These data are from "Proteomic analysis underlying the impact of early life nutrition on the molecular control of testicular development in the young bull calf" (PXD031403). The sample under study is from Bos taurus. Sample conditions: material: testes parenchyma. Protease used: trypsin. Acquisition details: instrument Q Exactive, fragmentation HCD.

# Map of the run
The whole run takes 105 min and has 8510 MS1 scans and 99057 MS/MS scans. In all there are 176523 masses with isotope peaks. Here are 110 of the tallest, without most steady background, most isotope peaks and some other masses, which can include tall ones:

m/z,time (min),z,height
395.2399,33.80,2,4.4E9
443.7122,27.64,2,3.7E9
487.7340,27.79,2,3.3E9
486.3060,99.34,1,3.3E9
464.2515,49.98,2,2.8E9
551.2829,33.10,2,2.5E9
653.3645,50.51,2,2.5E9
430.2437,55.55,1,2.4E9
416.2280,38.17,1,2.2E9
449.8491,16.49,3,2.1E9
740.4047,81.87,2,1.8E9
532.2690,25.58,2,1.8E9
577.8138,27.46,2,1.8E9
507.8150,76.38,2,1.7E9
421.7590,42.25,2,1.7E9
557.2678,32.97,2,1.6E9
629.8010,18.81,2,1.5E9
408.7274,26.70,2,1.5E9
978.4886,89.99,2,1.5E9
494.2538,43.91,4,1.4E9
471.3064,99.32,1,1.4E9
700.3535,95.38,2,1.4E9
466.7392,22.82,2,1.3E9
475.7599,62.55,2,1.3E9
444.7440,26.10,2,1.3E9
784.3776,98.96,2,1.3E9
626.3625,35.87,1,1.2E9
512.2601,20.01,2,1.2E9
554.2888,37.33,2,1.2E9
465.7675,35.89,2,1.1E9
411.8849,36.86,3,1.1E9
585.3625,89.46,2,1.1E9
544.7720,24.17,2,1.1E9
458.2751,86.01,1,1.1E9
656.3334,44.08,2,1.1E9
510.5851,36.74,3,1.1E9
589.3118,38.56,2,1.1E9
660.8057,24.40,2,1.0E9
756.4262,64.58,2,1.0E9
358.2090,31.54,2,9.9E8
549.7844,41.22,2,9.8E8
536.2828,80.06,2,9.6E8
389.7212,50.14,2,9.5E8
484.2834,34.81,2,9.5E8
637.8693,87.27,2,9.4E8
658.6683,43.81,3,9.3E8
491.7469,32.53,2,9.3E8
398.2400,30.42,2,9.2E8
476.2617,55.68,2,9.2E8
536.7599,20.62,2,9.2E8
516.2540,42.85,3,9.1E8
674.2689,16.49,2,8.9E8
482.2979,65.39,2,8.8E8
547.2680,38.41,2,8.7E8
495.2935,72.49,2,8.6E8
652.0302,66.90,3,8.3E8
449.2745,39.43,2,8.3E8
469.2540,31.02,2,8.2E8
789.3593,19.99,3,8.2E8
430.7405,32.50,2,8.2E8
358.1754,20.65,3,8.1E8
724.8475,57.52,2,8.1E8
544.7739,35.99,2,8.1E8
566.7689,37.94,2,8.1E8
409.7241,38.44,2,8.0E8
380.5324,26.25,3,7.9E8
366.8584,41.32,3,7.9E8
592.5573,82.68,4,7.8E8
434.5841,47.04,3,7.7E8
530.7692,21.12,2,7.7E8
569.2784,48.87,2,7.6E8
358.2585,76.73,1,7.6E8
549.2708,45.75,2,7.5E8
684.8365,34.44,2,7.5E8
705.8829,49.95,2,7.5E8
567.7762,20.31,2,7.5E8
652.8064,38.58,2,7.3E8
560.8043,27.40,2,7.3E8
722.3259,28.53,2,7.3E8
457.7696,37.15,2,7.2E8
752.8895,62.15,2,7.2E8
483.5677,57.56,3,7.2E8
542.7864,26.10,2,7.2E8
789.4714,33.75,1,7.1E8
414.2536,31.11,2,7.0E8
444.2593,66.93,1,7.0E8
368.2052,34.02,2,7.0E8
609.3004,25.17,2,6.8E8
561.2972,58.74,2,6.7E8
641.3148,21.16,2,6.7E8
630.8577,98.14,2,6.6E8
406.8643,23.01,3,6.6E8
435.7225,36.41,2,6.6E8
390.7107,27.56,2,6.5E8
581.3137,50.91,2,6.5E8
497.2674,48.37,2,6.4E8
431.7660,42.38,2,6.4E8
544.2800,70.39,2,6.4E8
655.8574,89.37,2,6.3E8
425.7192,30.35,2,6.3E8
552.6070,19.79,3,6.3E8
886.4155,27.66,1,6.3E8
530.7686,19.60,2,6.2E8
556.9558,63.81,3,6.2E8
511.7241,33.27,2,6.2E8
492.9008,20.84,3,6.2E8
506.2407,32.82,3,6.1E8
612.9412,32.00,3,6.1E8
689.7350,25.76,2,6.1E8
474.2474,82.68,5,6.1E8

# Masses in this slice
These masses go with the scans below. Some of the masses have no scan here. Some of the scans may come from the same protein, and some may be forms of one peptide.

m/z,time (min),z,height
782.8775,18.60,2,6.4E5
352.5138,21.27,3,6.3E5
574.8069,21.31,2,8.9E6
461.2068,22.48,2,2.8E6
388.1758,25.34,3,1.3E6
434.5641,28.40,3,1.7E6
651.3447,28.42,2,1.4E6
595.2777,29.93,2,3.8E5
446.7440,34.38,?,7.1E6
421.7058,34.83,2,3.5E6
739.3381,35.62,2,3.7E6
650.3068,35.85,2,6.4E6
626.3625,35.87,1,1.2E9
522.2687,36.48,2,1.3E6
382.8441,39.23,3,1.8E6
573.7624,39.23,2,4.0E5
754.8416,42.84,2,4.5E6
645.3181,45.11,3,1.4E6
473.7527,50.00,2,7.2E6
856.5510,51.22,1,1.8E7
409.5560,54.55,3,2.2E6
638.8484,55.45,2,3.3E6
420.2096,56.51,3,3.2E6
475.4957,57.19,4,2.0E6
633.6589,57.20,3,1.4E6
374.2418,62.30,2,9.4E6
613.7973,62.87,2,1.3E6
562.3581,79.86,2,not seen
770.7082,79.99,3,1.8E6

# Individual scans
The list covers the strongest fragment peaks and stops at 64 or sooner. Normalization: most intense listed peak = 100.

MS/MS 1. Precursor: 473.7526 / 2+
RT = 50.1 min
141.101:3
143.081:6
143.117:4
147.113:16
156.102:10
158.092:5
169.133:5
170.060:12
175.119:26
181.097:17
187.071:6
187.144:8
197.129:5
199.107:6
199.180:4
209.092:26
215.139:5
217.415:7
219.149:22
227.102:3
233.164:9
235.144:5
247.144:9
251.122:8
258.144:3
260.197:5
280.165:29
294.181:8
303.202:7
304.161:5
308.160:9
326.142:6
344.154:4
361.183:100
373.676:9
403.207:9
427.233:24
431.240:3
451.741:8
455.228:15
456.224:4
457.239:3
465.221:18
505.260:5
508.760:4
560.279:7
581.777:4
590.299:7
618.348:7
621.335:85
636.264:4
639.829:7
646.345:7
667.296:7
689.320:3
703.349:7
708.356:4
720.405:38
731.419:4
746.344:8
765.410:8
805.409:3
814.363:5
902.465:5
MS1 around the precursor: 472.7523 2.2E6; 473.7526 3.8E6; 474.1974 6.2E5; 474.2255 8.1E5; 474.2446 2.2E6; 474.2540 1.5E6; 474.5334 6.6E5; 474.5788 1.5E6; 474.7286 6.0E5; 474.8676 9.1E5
Peptide matches: {"EPVFLGER": 0.98}
Protein: a variant or close relative of Coatomer subunit gamma-1 (COPG1, P53620)
Ions assigned:
ion	m/z
y1-NH3	158.09
int(PV-CO)	169.13
y1	175.12
int(GE)	187.07
int(PV)	197.13
a2	199.11
b2-H2O	209.09
int(VF-CO)	219.15
b2	227.10
int(VF)	247.14
y2	304.16
b3-H2O	308.16
y3-NH3	344.15
y3	361.18
b4-H2O	455.23
y4-NH3	457.24
y5	621.34
y6	720.41
Further peaks fit a co-eluting peptide: AAVYNHFISDGVK (3+), giving b2 143.08, y1 147.11, y3 303.20, y5 505.26, y6 618.35, y7 765.41

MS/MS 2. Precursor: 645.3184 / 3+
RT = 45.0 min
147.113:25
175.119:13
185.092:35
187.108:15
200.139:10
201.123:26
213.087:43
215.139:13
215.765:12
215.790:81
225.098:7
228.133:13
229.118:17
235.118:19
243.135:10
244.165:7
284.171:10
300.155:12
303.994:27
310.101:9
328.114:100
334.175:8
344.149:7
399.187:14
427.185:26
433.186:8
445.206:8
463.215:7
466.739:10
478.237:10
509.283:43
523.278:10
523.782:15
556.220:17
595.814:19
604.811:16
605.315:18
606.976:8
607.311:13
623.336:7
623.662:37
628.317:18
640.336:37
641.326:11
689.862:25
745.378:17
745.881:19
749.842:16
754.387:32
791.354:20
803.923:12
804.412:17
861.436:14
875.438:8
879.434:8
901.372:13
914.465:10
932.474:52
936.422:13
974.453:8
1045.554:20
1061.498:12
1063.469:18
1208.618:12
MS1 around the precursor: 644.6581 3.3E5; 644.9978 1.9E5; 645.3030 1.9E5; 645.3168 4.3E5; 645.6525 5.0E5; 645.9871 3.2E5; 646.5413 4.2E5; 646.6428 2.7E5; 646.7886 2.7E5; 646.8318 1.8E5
Peptide matches: {"DPDVEVAYIGTQHPQHK": 0.99}
Protein: Trans-1,2-dihydrobenzene-1,2-diol dehydrogenase (DHDH, Q148L6)
Ions assigned:
ion	m/z
y1	147.11
a2	185.09
int(VE-CO)	201.12
b2	213.09
int(VE)	229.12
int(HP)	235.12
y2	284.17
int(EVA)	300.16
b3-H2O	310.10
b3	328.11
int(VAY)	334.18
a4	399.19
b4	427.19
int(EVAY)	463.22
y8++	466.74
y4	509.28
y9++	523.28
b5	556.22
y10-H2O++	595.81
y10++	604.81
y10++ isotope	605.32
y16+++	606.98
y16+++ isotope	607.31
y11++	640.34
y12++	689.86
y13-H2O++	745.38
y13-NH3++	745.88
y13++	754.39
y14++	803.92
y15++	861.44
y7	875.44
y8-H2O	914.47
y8	932.47
y9	1045.55
y10	1208.62

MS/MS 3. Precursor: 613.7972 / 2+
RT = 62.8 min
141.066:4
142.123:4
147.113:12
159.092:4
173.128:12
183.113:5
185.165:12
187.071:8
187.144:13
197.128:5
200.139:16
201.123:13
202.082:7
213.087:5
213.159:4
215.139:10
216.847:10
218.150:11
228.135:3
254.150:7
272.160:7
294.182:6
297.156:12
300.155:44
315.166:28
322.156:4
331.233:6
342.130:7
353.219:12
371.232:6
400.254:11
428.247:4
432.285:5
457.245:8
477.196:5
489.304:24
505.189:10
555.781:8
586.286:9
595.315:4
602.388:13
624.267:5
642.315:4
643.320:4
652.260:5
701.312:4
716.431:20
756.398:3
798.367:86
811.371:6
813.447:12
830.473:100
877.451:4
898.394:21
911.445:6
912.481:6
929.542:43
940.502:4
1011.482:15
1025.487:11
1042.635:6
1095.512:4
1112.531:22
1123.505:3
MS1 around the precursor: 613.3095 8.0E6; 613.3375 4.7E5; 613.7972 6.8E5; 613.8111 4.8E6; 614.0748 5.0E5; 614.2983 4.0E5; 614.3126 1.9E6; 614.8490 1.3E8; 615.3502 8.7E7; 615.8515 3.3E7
Peptide matches: {"EGYC(cam)NLQTLK selected as M+1": 0.35, "GEQGRP(ox)GP(ox)AGP(ox)R": 0.15, "anything else": 0.50}
Ions assigned (first sequence):
ion	m/z
y1	147.11
b2	187.07
y4	489.30
y5	602.39
y6	716.43

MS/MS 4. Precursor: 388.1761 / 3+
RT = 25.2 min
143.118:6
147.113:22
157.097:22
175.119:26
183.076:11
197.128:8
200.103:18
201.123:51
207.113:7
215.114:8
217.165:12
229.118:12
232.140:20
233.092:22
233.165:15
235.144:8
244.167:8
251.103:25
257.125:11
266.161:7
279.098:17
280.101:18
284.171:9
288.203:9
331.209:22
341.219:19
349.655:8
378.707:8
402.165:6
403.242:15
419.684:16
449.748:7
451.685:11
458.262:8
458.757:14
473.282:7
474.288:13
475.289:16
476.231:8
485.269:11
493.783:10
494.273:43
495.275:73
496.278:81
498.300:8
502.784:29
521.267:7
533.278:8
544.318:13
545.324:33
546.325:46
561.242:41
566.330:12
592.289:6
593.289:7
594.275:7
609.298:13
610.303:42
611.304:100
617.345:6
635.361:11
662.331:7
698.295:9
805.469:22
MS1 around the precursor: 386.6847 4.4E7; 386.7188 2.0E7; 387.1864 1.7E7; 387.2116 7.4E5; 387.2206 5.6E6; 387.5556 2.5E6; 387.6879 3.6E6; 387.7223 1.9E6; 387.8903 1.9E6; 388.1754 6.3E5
Peptide matches: {"FLGM(ox)HPC(cam)ER": 0.90}
Protein: Coatomer subunit gamma-1 (COPG1, P53620)
Ions assigned:
ion	m/z
y1	175.12
a2	233.17
y5++	349.66
y7-CH4SO++	419.68
y7++	451.69
y4	561.24
y5	698.30

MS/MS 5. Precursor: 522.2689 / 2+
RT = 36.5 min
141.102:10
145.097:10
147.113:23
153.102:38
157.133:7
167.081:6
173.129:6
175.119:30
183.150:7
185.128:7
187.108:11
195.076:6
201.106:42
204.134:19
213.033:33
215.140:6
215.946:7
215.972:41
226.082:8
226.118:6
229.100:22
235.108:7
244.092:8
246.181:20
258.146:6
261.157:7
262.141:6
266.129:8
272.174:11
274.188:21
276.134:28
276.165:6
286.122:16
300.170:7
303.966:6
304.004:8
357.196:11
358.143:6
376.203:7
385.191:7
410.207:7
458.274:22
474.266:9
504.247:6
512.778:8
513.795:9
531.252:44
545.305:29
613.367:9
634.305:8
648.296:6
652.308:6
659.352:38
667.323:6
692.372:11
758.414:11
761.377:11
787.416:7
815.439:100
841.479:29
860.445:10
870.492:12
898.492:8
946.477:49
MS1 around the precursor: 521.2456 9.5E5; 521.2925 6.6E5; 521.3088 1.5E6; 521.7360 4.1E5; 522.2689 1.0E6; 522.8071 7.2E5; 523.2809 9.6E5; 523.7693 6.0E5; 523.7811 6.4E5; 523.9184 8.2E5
Peptide matches: {"PMGVNAAEVR": 0.99}
Protein: Trans-1,2-dihydrobenzene-1,2-diol dehydrogenase (DHDH, Q148L6)
Ions assigned:
ion	m/z
y1	175.12
a2	201.11
b2	229.10
y2	274.19
b3	286.12
a4	357.20
b4	385.19
y4	474.27
y5	545.31
y6	659.35
y7	758.41
y8	815.44
y9	946.48

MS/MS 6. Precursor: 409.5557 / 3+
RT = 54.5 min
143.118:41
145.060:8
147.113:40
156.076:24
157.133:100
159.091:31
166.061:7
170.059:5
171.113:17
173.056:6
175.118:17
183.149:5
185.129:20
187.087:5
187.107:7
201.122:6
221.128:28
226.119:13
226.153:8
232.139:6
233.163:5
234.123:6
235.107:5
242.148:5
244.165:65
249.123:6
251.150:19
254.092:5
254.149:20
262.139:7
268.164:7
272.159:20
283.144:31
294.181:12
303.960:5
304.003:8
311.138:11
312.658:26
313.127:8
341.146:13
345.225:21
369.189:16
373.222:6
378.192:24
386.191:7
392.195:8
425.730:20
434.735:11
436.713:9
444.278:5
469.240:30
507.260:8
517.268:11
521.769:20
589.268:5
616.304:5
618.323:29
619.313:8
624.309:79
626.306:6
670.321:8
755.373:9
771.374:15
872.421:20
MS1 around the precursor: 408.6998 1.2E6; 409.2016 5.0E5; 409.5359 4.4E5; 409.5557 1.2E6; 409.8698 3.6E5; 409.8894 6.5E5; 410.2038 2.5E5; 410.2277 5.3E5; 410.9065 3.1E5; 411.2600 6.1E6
Peptide matches: {"AIGITFPQDKH": 0.99}
Protein: Trans-1,2-dihydrobenzene-1,2-diol dehydrogenase (DHDH, Q148L6)
Ions assigned:
ion	m/z
y1	156.08
a2	157.13
b2	185.13
b3	242.15
int(GIT-H2O)	254.15
int(GIT)	272.16
y5++	312.66
int(PQD)	341.15
y6++	386.19
y7++	436.71
int(PQDK)	469.24
y9++	521.77
y5	624.31
y6	771.37
y7	872.42

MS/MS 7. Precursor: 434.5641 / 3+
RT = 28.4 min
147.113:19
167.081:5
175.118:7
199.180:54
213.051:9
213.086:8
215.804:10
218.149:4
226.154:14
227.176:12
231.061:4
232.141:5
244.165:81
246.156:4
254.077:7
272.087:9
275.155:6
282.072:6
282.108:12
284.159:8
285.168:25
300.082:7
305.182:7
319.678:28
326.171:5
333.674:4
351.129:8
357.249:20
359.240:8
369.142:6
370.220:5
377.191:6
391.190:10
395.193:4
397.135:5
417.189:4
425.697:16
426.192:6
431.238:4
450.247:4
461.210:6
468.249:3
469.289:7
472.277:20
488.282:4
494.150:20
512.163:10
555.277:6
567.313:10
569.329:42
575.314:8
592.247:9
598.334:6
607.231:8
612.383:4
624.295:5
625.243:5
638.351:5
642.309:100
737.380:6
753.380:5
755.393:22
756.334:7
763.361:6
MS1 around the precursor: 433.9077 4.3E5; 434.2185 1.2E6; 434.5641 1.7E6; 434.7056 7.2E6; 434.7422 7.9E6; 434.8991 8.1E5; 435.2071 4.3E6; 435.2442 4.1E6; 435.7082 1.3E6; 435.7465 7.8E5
Peptide matches: {"NRVVEESELAR": 0.90}
Protein: Complement component C9 (C9, Q3MHN2)
Ions assigned:
ion	m/z
y1	175.12
y2	246.16
y3	359.24
b3	370.22
b4	469.29
y4	488.28
y5	575.31
b5	598.33

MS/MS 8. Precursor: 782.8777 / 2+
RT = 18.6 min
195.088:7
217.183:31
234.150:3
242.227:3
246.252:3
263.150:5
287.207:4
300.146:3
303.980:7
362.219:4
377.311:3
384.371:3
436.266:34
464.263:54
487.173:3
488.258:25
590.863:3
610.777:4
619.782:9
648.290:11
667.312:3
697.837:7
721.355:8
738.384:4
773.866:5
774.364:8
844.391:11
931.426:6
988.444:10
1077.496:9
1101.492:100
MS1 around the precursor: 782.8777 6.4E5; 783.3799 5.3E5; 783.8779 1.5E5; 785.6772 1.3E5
Peptide matches: {"GLVGHP(ox)GSP(ox)GADGAQGR": 0.75, "anything else": 0.25}
Protein: Collagen type V alpha 3 chain (COL5A3, F1MJQ6), if the peptide is right
Ions assigned:
ion	m/z
int(GH)	195.09
a5	436.27
b5	464.26
y5	488.26
y13-H2O++	610.78
y13++	619.78
y14++	648.29
b15++	667.31
p-H2O++	773.87
p-NH3++	774.36
y9	844.39
y10	931.43
y11	988.44
b12	1077.50
y12	1101.49

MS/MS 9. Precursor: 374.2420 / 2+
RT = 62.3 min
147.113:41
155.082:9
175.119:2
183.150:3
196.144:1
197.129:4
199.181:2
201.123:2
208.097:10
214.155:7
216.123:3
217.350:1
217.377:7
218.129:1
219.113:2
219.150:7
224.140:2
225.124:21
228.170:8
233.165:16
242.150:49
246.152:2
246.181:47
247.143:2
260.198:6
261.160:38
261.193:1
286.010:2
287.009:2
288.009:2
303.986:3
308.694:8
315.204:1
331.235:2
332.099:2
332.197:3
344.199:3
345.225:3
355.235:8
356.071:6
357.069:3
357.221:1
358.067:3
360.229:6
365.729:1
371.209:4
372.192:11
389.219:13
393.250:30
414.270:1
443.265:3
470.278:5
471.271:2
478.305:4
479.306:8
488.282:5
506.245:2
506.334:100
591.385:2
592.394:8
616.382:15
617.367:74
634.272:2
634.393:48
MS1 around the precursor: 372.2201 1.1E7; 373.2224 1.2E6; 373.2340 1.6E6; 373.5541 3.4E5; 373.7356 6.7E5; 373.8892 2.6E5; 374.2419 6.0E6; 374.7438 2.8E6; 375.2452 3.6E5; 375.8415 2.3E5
Peptide matches: {"LFAVGIK": 0.25, "anything else": 0.75}
Protein: Collagen alpha-1(VII) chain (COL7A1, A0AAA9TK71), if the peptide is right
Ions assigned:
ion	m/z
y1	147.11
a2	233.17
y2	260.20
b2	261.16
b3	332.20
p-NH3++	365.73
b5-H2O	470.28
b5	488.28
y6-NH3	617.37
y6	634.39

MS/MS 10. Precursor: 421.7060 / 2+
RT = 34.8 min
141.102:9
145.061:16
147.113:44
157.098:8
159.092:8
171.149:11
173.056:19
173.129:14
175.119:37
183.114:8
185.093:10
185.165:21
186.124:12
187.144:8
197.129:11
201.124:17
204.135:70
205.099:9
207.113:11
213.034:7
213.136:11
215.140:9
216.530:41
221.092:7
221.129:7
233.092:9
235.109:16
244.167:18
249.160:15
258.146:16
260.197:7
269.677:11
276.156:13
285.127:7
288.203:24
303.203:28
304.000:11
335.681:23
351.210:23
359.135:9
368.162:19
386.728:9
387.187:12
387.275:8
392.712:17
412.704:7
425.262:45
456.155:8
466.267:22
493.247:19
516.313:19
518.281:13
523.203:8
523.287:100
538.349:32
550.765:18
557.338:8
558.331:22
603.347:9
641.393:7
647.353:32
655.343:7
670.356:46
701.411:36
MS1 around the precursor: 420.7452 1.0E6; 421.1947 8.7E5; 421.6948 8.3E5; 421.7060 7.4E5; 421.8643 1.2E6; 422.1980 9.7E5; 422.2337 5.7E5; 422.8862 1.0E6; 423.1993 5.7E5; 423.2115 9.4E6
Peptide matches: {"GDFGYVGK": 0.99}
Protein: Collagen type V alpha 3 chain (COL5A3, F1MJQ6)
Ions assigned:
ion	m/z
a2	145.06
y1	147.11
b2	173.06
y2-H2O	186.12
y2	204.14
y3	303.20
y6++	335.68
b4-H2O	359.14
int(FGY)	368.16
p-H2O++	412.70
y4	466.27
y5	523.29
y6	670.36

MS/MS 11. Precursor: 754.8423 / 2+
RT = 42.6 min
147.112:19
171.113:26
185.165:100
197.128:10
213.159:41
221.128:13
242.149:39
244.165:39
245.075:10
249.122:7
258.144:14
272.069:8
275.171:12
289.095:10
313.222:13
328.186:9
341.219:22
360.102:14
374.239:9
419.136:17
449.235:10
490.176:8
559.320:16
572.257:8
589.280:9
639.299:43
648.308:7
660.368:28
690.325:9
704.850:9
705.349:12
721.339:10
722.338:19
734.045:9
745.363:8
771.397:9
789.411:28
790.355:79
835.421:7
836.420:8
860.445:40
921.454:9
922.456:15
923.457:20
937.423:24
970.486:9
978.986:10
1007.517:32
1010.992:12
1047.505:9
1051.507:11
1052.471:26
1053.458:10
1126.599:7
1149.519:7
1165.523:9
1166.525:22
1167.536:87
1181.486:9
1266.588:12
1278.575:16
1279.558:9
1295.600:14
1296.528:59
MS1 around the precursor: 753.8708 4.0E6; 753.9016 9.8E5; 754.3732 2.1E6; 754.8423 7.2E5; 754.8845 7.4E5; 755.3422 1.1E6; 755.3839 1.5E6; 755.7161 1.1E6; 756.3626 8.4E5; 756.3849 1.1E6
Peptide matches: {"LVDEDFPEDSSQK": 0.99}
Protein: RAB7A interacting MON1-CCZ1 complex subunit 1 (RIMOC1, E1BBG4)
Ions assigned:
ion	m/z
y1	147.11
a2	185.17
b2	213.16
y2-NH3	258.14
y2	275.17
b3	328.19
int(DED)	360.10
y4	449.24
b5	572.26
y7	790.36
y8	937.42
y10	1181.49
y11	1296.53
Further peaks fit a co-eluting peptide: LGAVDESLSEETQK (2+), giving b2 171.11, b3 242.15, b4 341.22, y6 721.34, y8 921.45, y10 1165.52

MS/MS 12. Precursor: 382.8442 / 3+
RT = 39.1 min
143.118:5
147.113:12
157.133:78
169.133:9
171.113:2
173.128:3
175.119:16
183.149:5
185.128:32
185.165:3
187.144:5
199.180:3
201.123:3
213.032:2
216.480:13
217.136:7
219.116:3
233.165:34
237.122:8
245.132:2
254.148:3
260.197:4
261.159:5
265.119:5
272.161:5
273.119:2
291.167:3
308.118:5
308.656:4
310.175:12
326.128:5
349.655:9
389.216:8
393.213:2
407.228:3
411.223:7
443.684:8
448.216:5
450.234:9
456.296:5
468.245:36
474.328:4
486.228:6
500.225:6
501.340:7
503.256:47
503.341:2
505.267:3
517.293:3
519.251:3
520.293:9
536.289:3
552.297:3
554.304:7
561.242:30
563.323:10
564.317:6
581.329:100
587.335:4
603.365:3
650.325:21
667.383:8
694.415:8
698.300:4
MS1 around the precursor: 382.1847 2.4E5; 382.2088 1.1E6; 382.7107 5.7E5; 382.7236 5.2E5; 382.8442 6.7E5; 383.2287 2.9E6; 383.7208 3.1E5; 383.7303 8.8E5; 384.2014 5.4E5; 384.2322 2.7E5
Against scan 4, the neutral mass is about 16.00 Da lighter. The peaks in common include scan 4's y1, y4, y5 and y5++. Moved by the same mass, divided by the ion's charge: that scan's y7++ to 443.68.
Peptide matches: {"FLGMHPC(cam)ER": 0.99}
Protein: Coatomer subunit gamma-1 (COPG1, P53620)
Ions assigned:
ion	m/z
y1	175.12
a2	233.17
b2	261.16
y5++	349.66
y7++	443.68
y8++	500.23
y4	561.24
y5	698.30

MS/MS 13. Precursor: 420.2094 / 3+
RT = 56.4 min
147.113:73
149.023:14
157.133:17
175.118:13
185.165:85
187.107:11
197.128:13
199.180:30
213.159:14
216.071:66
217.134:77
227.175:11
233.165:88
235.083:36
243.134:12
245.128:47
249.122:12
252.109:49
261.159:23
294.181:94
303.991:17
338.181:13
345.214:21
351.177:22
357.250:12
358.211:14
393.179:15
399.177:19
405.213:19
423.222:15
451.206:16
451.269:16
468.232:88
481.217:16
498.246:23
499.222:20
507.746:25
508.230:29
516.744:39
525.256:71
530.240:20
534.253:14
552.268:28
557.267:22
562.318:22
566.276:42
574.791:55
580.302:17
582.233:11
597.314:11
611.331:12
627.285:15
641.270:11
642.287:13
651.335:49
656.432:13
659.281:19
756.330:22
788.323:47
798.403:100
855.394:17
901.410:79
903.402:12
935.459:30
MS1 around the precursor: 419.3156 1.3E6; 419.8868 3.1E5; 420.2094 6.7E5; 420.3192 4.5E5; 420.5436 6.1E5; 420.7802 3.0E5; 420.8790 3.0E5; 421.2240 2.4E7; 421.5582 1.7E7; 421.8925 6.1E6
Peptide matches: {"PFILEEHMDK": 0.99}
Protein: 3-hydroxyisobutyryl-CoA hydrolase, mitochondrial (HIBCH, Q2HJ73)
Ions assigned:
ion	m/z
y1	147.11
a2	217.13
b2	245.13
b3	358.21
y3	393.18
y7++	451.21
y8++	507.75
y4	530.24
y5-H2O	641.27
y5	659.28
y6	788.32
y7	901.41

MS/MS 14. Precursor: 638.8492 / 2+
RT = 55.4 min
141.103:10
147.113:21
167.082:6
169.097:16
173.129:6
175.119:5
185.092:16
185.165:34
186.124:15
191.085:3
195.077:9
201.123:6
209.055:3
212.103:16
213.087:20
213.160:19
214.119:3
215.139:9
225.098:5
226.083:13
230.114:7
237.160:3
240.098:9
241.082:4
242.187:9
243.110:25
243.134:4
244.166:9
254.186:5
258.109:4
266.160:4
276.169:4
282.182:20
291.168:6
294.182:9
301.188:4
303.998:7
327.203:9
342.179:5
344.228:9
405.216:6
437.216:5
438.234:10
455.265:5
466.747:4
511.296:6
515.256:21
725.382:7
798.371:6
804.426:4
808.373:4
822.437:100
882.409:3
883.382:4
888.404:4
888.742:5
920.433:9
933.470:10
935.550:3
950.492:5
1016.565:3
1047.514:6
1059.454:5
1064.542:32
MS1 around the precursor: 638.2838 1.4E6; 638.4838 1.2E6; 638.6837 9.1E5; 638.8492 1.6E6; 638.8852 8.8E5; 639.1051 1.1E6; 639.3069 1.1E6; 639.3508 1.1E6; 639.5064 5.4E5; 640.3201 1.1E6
Peptide matches: {"IVNQPSSLFGSK": 0.99}
Protein: E3 ubiquitin-protein ligase HUWE1 (HUWE1, A0AAA9SGA6)
Ions assigned:
ion	m/z
y1	147.11
int(PS-H2O)	167.08
int(SL-CO)	173.13
int(PS)	185.09
a2	185.17
int(VN-CO)	186.12
int(SL)	201.12
b2	213.16
int(VN)	214.12
int(NQ)	243.11
y3	291.17
b3	327.20
int(VNQ)	342.18
int(SLFG)	405.22
y4	438.23
b4	455.27
y9-H2O++	466.75
y7	725.38
y8-H2O	804.43
y8	822.44
y9-NH3	933.47
y9	950.49
y10-NH3	1047.51
y10	1064.54

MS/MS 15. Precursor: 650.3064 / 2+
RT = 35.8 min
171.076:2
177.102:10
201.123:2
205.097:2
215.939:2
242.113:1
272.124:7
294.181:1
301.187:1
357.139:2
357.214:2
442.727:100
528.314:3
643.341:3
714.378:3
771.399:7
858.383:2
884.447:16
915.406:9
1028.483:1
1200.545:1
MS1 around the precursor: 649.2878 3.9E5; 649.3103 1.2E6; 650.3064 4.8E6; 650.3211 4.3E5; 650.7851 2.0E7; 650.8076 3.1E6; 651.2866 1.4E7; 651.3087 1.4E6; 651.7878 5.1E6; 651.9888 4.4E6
Peptide matches: {"VGDIGSSSSTDFK": 0.90}
Protein: E3 ubiquitin-protein ligase HUWE1 (HUWE1, A0AAA9SGA6)
Ions assigned:
ion	m/z
b3	272.12
y2	294.18
y8	858.38
y9	915.41
y10	1028.48
y12	1200.55

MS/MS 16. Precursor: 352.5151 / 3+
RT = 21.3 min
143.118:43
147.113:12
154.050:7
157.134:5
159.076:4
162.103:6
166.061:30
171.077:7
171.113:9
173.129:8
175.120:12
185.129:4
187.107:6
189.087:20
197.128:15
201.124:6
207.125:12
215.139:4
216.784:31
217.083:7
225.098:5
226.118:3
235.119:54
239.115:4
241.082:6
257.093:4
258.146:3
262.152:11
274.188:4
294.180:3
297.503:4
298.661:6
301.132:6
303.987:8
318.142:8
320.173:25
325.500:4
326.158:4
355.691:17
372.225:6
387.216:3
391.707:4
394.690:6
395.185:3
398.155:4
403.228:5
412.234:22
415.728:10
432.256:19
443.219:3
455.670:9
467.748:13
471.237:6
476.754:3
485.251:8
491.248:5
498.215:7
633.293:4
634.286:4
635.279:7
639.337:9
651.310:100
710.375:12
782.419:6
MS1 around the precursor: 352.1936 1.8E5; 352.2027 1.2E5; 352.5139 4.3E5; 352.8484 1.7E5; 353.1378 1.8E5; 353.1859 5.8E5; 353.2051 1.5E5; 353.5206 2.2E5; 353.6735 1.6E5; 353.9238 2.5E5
Peptide matches: {"AVPHPYESR": 0.95}
Protein: Ataxin 1 (ATXN1, A0A3Q1M331)
Ions assigned:
ion	m/z
a2	143.12
b2	171.11
y1	175.12
y2	262.15
y5++	326.16
b4-H2O	387.22
y6++	394.69
y7++	443.22
y5-H2O	633.29
y5-NH3	634.29
y5	651.31

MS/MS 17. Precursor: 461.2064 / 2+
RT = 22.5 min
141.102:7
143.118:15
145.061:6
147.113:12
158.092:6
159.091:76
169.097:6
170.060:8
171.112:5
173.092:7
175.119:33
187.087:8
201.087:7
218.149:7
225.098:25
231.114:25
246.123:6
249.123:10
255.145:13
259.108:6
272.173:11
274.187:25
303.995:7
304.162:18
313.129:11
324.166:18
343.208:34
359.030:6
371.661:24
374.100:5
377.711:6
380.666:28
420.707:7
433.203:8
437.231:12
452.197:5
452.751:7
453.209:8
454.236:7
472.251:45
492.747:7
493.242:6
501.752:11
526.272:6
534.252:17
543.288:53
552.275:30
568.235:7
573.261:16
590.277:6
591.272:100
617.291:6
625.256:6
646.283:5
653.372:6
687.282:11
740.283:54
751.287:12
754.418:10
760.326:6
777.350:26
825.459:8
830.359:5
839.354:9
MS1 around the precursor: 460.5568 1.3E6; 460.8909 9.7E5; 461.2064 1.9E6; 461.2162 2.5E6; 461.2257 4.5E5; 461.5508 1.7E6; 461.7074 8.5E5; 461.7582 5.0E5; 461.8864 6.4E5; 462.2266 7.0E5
Peptide matches: {"GSWGTEER": 0.99}
Protein: Galectin-9 (LGALS9, Q3MHZ8)
Ions assigned:
ion	m/z
b2	145.06
y1-NH3	158.09
imm(W)	159.09
y1	175.12
y2	304.16
b3-H2O	313.13
y6-NH3++	380.67
y3	433.20
p-H2O++	452.20
y4	534.25
y5-H2O	573.26
y5	591.27
y6-NH3	760.33
y6	777.35

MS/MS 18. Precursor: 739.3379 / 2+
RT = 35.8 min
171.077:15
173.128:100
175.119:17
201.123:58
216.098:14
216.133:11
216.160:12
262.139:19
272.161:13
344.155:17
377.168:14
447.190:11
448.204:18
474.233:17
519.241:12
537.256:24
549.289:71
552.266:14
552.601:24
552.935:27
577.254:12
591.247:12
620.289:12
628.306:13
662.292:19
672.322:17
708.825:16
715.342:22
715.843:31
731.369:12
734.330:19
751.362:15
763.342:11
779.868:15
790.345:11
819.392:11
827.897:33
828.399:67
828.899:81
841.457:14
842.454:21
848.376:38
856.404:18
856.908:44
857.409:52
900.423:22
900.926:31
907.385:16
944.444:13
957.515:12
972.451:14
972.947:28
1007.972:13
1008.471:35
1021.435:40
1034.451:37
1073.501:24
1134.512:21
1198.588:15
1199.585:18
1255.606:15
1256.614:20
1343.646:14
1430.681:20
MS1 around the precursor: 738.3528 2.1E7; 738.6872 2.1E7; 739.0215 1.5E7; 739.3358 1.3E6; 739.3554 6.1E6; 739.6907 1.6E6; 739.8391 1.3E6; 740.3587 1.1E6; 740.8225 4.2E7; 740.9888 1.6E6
Peptide matches: {"NTQINGSWGSEER": 0.90}
Protein: Galectin-9 (LGALS9, Q3MHZ8)
Ions assigned:
ion	m/z
y1	175.12
b2	216.10
b3	344.16
y5	577.25
b6	628.31
b7	715.34
y6	763.34
y8	907.39
y9	1021.44
y10	1134.51

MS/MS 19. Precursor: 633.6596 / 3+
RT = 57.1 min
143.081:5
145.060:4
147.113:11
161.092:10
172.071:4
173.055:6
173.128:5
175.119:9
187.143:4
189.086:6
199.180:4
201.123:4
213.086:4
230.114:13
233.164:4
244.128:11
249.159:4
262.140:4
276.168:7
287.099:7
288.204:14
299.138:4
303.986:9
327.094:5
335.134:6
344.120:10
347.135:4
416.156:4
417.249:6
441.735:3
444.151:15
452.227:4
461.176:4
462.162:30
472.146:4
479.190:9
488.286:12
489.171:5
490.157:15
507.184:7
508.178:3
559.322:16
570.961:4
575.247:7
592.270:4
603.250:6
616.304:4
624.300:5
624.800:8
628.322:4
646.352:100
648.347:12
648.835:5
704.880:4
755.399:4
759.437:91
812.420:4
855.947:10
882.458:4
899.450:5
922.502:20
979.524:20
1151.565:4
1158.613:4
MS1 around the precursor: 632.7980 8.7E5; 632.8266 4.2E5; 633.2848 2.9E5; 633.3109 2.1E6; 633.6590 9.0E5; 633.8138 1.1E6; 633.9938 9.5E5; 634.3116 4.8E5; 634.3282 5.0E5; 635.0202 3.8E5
Peptide matches: {"TSSNTLHYIHIEQLDK": 0.90}
Protein: E3 ubiquitin-protein ligase HUWE1 (HUWE1, A0AAA9SGA6)
Ions assigned:
ion	m/z
y1	147.11
a2	161.09
b2	189.09
y2-H2O	244.13
y2	262.14
y7++	441.74
y14+++	570.96
y10++	648.35
y11++	704.88
y12++	755.40
y13++	812.42
y14++	855.95
y7	882.46
y15++	899.45
y9	1158.61
Further peaks fit a co-eluting peptide: DGNGYISAAELR (2+), giving b2 173.06, y1 175.12, b3 287.10, y2 288.20, b4 344.12, b5 507.18, y5 559.32, y6 646.35, y7 759.44

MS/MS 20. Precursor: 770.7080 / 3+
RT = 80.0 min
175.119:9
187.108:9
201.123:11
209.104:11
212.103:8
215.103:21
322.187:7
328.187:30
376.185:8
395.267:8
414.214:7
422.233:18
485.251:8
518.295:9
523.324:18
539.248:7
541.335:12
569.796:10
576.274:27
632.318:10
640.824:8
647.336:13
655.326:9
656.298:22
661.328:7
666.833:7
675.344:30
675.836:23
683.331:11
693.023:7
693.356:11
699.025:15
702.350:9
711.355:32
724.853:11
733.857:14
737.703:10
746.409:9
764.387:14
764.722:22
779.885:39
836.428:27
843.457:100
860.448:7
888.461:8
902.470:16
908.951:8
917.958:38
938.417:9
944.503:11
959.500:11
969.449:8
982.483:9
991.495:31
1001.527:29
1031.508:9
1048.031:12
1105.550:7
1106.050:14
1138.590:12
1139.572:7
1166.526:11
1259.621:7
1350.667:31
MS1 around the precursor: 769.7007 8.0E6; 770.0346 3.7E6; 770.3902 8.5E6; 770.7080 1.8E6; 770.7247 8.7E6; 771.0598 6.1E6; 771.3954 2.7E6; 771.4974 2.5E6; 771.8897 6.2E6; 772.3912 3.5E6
Peptide matches: {"HPSAVTAC(cam)NLDLENLVTDANR": 0.90}
Protein: Coatomer subunit gamma-1 (COPG1, P53620)
Ions assigned:
ion	m/z
y1	175.12
y5	576.27
y6	675.34
y8	902.47
b9	938.42
y9	1031.51
b11	1166.53
y11	1259.62
Further peaks fit a co-eluting peptide: VDLFYLHAPDHGTPVEETLR (3+), giving b2 215.10, b3 328.19, y4 518.30, y5 647.34, y6 746.41, y7 843.46, b7 888.46, y8 944.50, b8 959.50, y9 1001.53, y10 1138.59, y12 1350.67

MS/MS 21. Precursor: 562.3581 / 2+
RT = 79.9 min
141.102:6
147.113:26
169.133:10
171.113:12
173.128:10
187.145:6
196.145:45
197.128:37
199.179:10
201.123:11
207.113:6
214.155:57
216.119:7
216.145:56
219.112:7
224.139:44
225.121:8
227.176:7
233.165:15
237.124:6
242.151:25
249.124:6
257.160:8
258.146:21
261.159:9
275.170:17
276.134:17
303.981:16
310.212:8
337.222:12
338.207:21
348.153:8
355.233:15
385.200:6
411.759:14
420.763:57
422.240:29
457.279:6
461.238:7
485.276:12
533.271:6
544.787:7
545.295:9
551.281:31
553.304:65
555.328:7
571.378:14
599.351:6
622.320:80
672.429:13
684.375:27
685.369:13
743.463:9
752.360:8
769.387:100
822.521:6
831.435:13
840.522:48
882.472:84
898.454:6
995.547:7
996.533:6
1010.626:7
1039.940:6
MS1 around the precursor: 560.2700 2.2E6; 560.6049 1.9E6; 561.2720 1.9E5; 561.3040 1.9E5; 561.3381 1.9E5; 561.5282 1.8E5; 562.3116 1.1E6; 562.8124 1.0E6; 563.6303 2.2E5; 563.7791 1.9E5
Peptide matches: {"IGLPATPLLTK": 0.99}
Protein: Ataxin 1 (ATXN1, A0A3Q1M331)
Ions assigned:
ion	m/z
y1	147.11
b2	171.11
y8-H2O++	411.76
y8++	420.76
y5	571.38
y6	672.43
y7	743.46
y8	840.52
y10	1010.63
Further peaks fit a co-eluting peptide: QLLFAEFQK (2+), giving b2 242.15, y2 275.17, b3 355.23, y3 422.24, y4 551.28, y5 622.32, y6 769.39, y7 882.47

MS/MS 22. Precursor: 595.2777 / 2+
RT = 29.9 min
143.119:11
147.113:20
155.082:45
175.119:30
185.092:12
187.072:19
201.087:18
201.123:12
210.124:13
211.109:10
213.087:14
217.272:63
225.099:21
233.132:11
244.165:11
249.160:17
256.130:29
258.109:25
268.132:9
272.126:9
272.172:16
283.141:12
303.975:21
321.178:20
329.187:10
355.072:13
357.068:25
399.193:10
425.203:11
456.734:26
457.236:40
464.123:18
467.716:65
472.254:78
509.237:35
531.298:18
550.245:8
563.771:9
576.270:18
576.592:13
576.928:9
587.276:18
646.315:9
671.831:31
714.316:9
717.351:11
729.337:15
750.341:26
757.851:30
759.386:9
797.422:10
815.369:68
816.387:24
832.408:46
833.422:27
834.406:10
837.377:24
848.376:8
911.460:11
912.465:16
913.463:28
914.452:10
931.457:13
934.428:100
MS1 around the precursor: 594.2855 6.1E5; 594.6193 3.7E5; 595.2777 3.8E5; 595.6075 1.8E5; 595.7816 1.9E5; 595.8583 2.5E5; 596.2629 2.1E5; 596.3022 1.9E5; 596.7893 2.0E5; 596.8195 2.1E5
Peptide matches: {"GPTPSYDPAER": 0.99}
Protein: Complement component C9 (C9, Q3MHN2)
Ions assigned:
ion	m/z
b2	155.08
y1	175.12
b3	256.13
y8++	467.72
y4	472.25
y9-H2O++	509.24
y5	587.28
y6	750.34
b8	815.37
y7	837.38
y8	934.43

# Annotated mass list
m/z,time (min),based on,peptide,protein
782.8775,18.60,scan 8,GLVGHP(ox)GSP(ox)GADGAQGR (uncertain),"COL5A3, if the peptide is right"
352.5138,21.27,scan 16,AVPHPYESR,ATXN1
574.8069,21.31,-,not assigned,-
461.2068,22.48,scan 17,GSWGTEER,LGALS9
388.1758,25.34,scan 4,FLGM(ox)HPC(cam)ER,COPG1
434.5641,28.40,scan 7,NRVVEESELAR,C9
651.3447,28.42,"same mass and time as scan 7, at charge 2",NRVVEESELAR,C9
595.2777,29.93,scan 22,GPTPSYDPAER,C9
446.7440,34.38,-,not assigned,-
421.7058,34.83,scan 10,GDFGYVGK,COL5A3
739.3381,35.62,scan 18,NTQINGSWGSEER,LGALS9
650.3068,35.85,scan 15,VGDIGSSSSTDFK,HUWE1
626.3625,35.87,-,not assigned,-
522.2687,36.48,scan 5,PMGVNAAEVR,DHDH
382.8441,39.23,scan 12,FLGMHPC(cam)ER,COPG1
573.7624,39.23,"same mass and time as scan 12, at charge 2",FLGMHPC(cam)ER,COPG1
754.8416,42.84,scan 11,LVDEDFPEDSSQK,RIMOC1
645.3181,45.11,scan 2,DPDVEVAYIGTQHPQHK,DHDH
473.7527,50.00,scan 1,EPVFLGER,a variant or close relative of COPG1
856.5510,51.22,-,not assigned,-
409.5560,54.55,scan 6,AIGITFPQDKH,DHDH
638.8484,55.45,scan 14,IVNQPSSLFGSK,HUWE1
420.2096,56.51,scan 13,PFILEEHMDK,HIBCH
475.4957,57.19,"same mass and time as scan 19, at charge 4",TSSNTLHYIHIEQLDK,HUWE1
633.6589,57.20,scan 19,TSSNTLHYIHIEQLDK,HUWE1
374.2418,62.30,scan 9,LFAVGIK (only a guess),"COL7A1, if the peptide is right"
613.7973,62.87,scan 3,EGYC(cam)NLQTLK selected as M+1 (only a guess),-
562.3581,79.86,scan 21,IGLPATPLLTK,ATXN1
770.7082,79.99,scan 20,HPSAVTAC(cam)NLDLENLVTDANR,COPG1

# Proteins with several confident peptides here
- Scans 1, 4, 12 and 20: 3 peptides of Coatomer subunit gamma-1 (COPG1, P53620) or of its close relatives.
- Scans 2, 5 and 6: 3 peptides of Trans-1,2-dihydrobenzene-1,2-diol dehydrogenase (DHDH, Q148L6). These scans cover residues 64-80, 98-107 and 325-335 of its 335 residues.
- Scans 7 and 22: 2 peptides of Complement component C9 (C9, Q3MHN2). These scans cover residues 22-32 and 142-152 of its 548 residues.
- Scans 14, 15 and 19: 3 peptides of E3 ubiquitin-protein ligase HUWE1 (HUWE1, A0AAA9SGA6). These scans cover residues 216-231, 2305-2316 and 3608-3620 of its 4424 residues.
- Scans 16 and 21: 2 peptides of Ataxin 1 (ATXN1, A0A3Q1M331). These scans cover residues 335-343 and 752-762 of its 880 residues.
- Scans 17 and 18: 2 peptides of Galectin-9 (LGALS9, Q3MHZ8). These scans cover residues 80-87 and 280-292 of its 355 residues.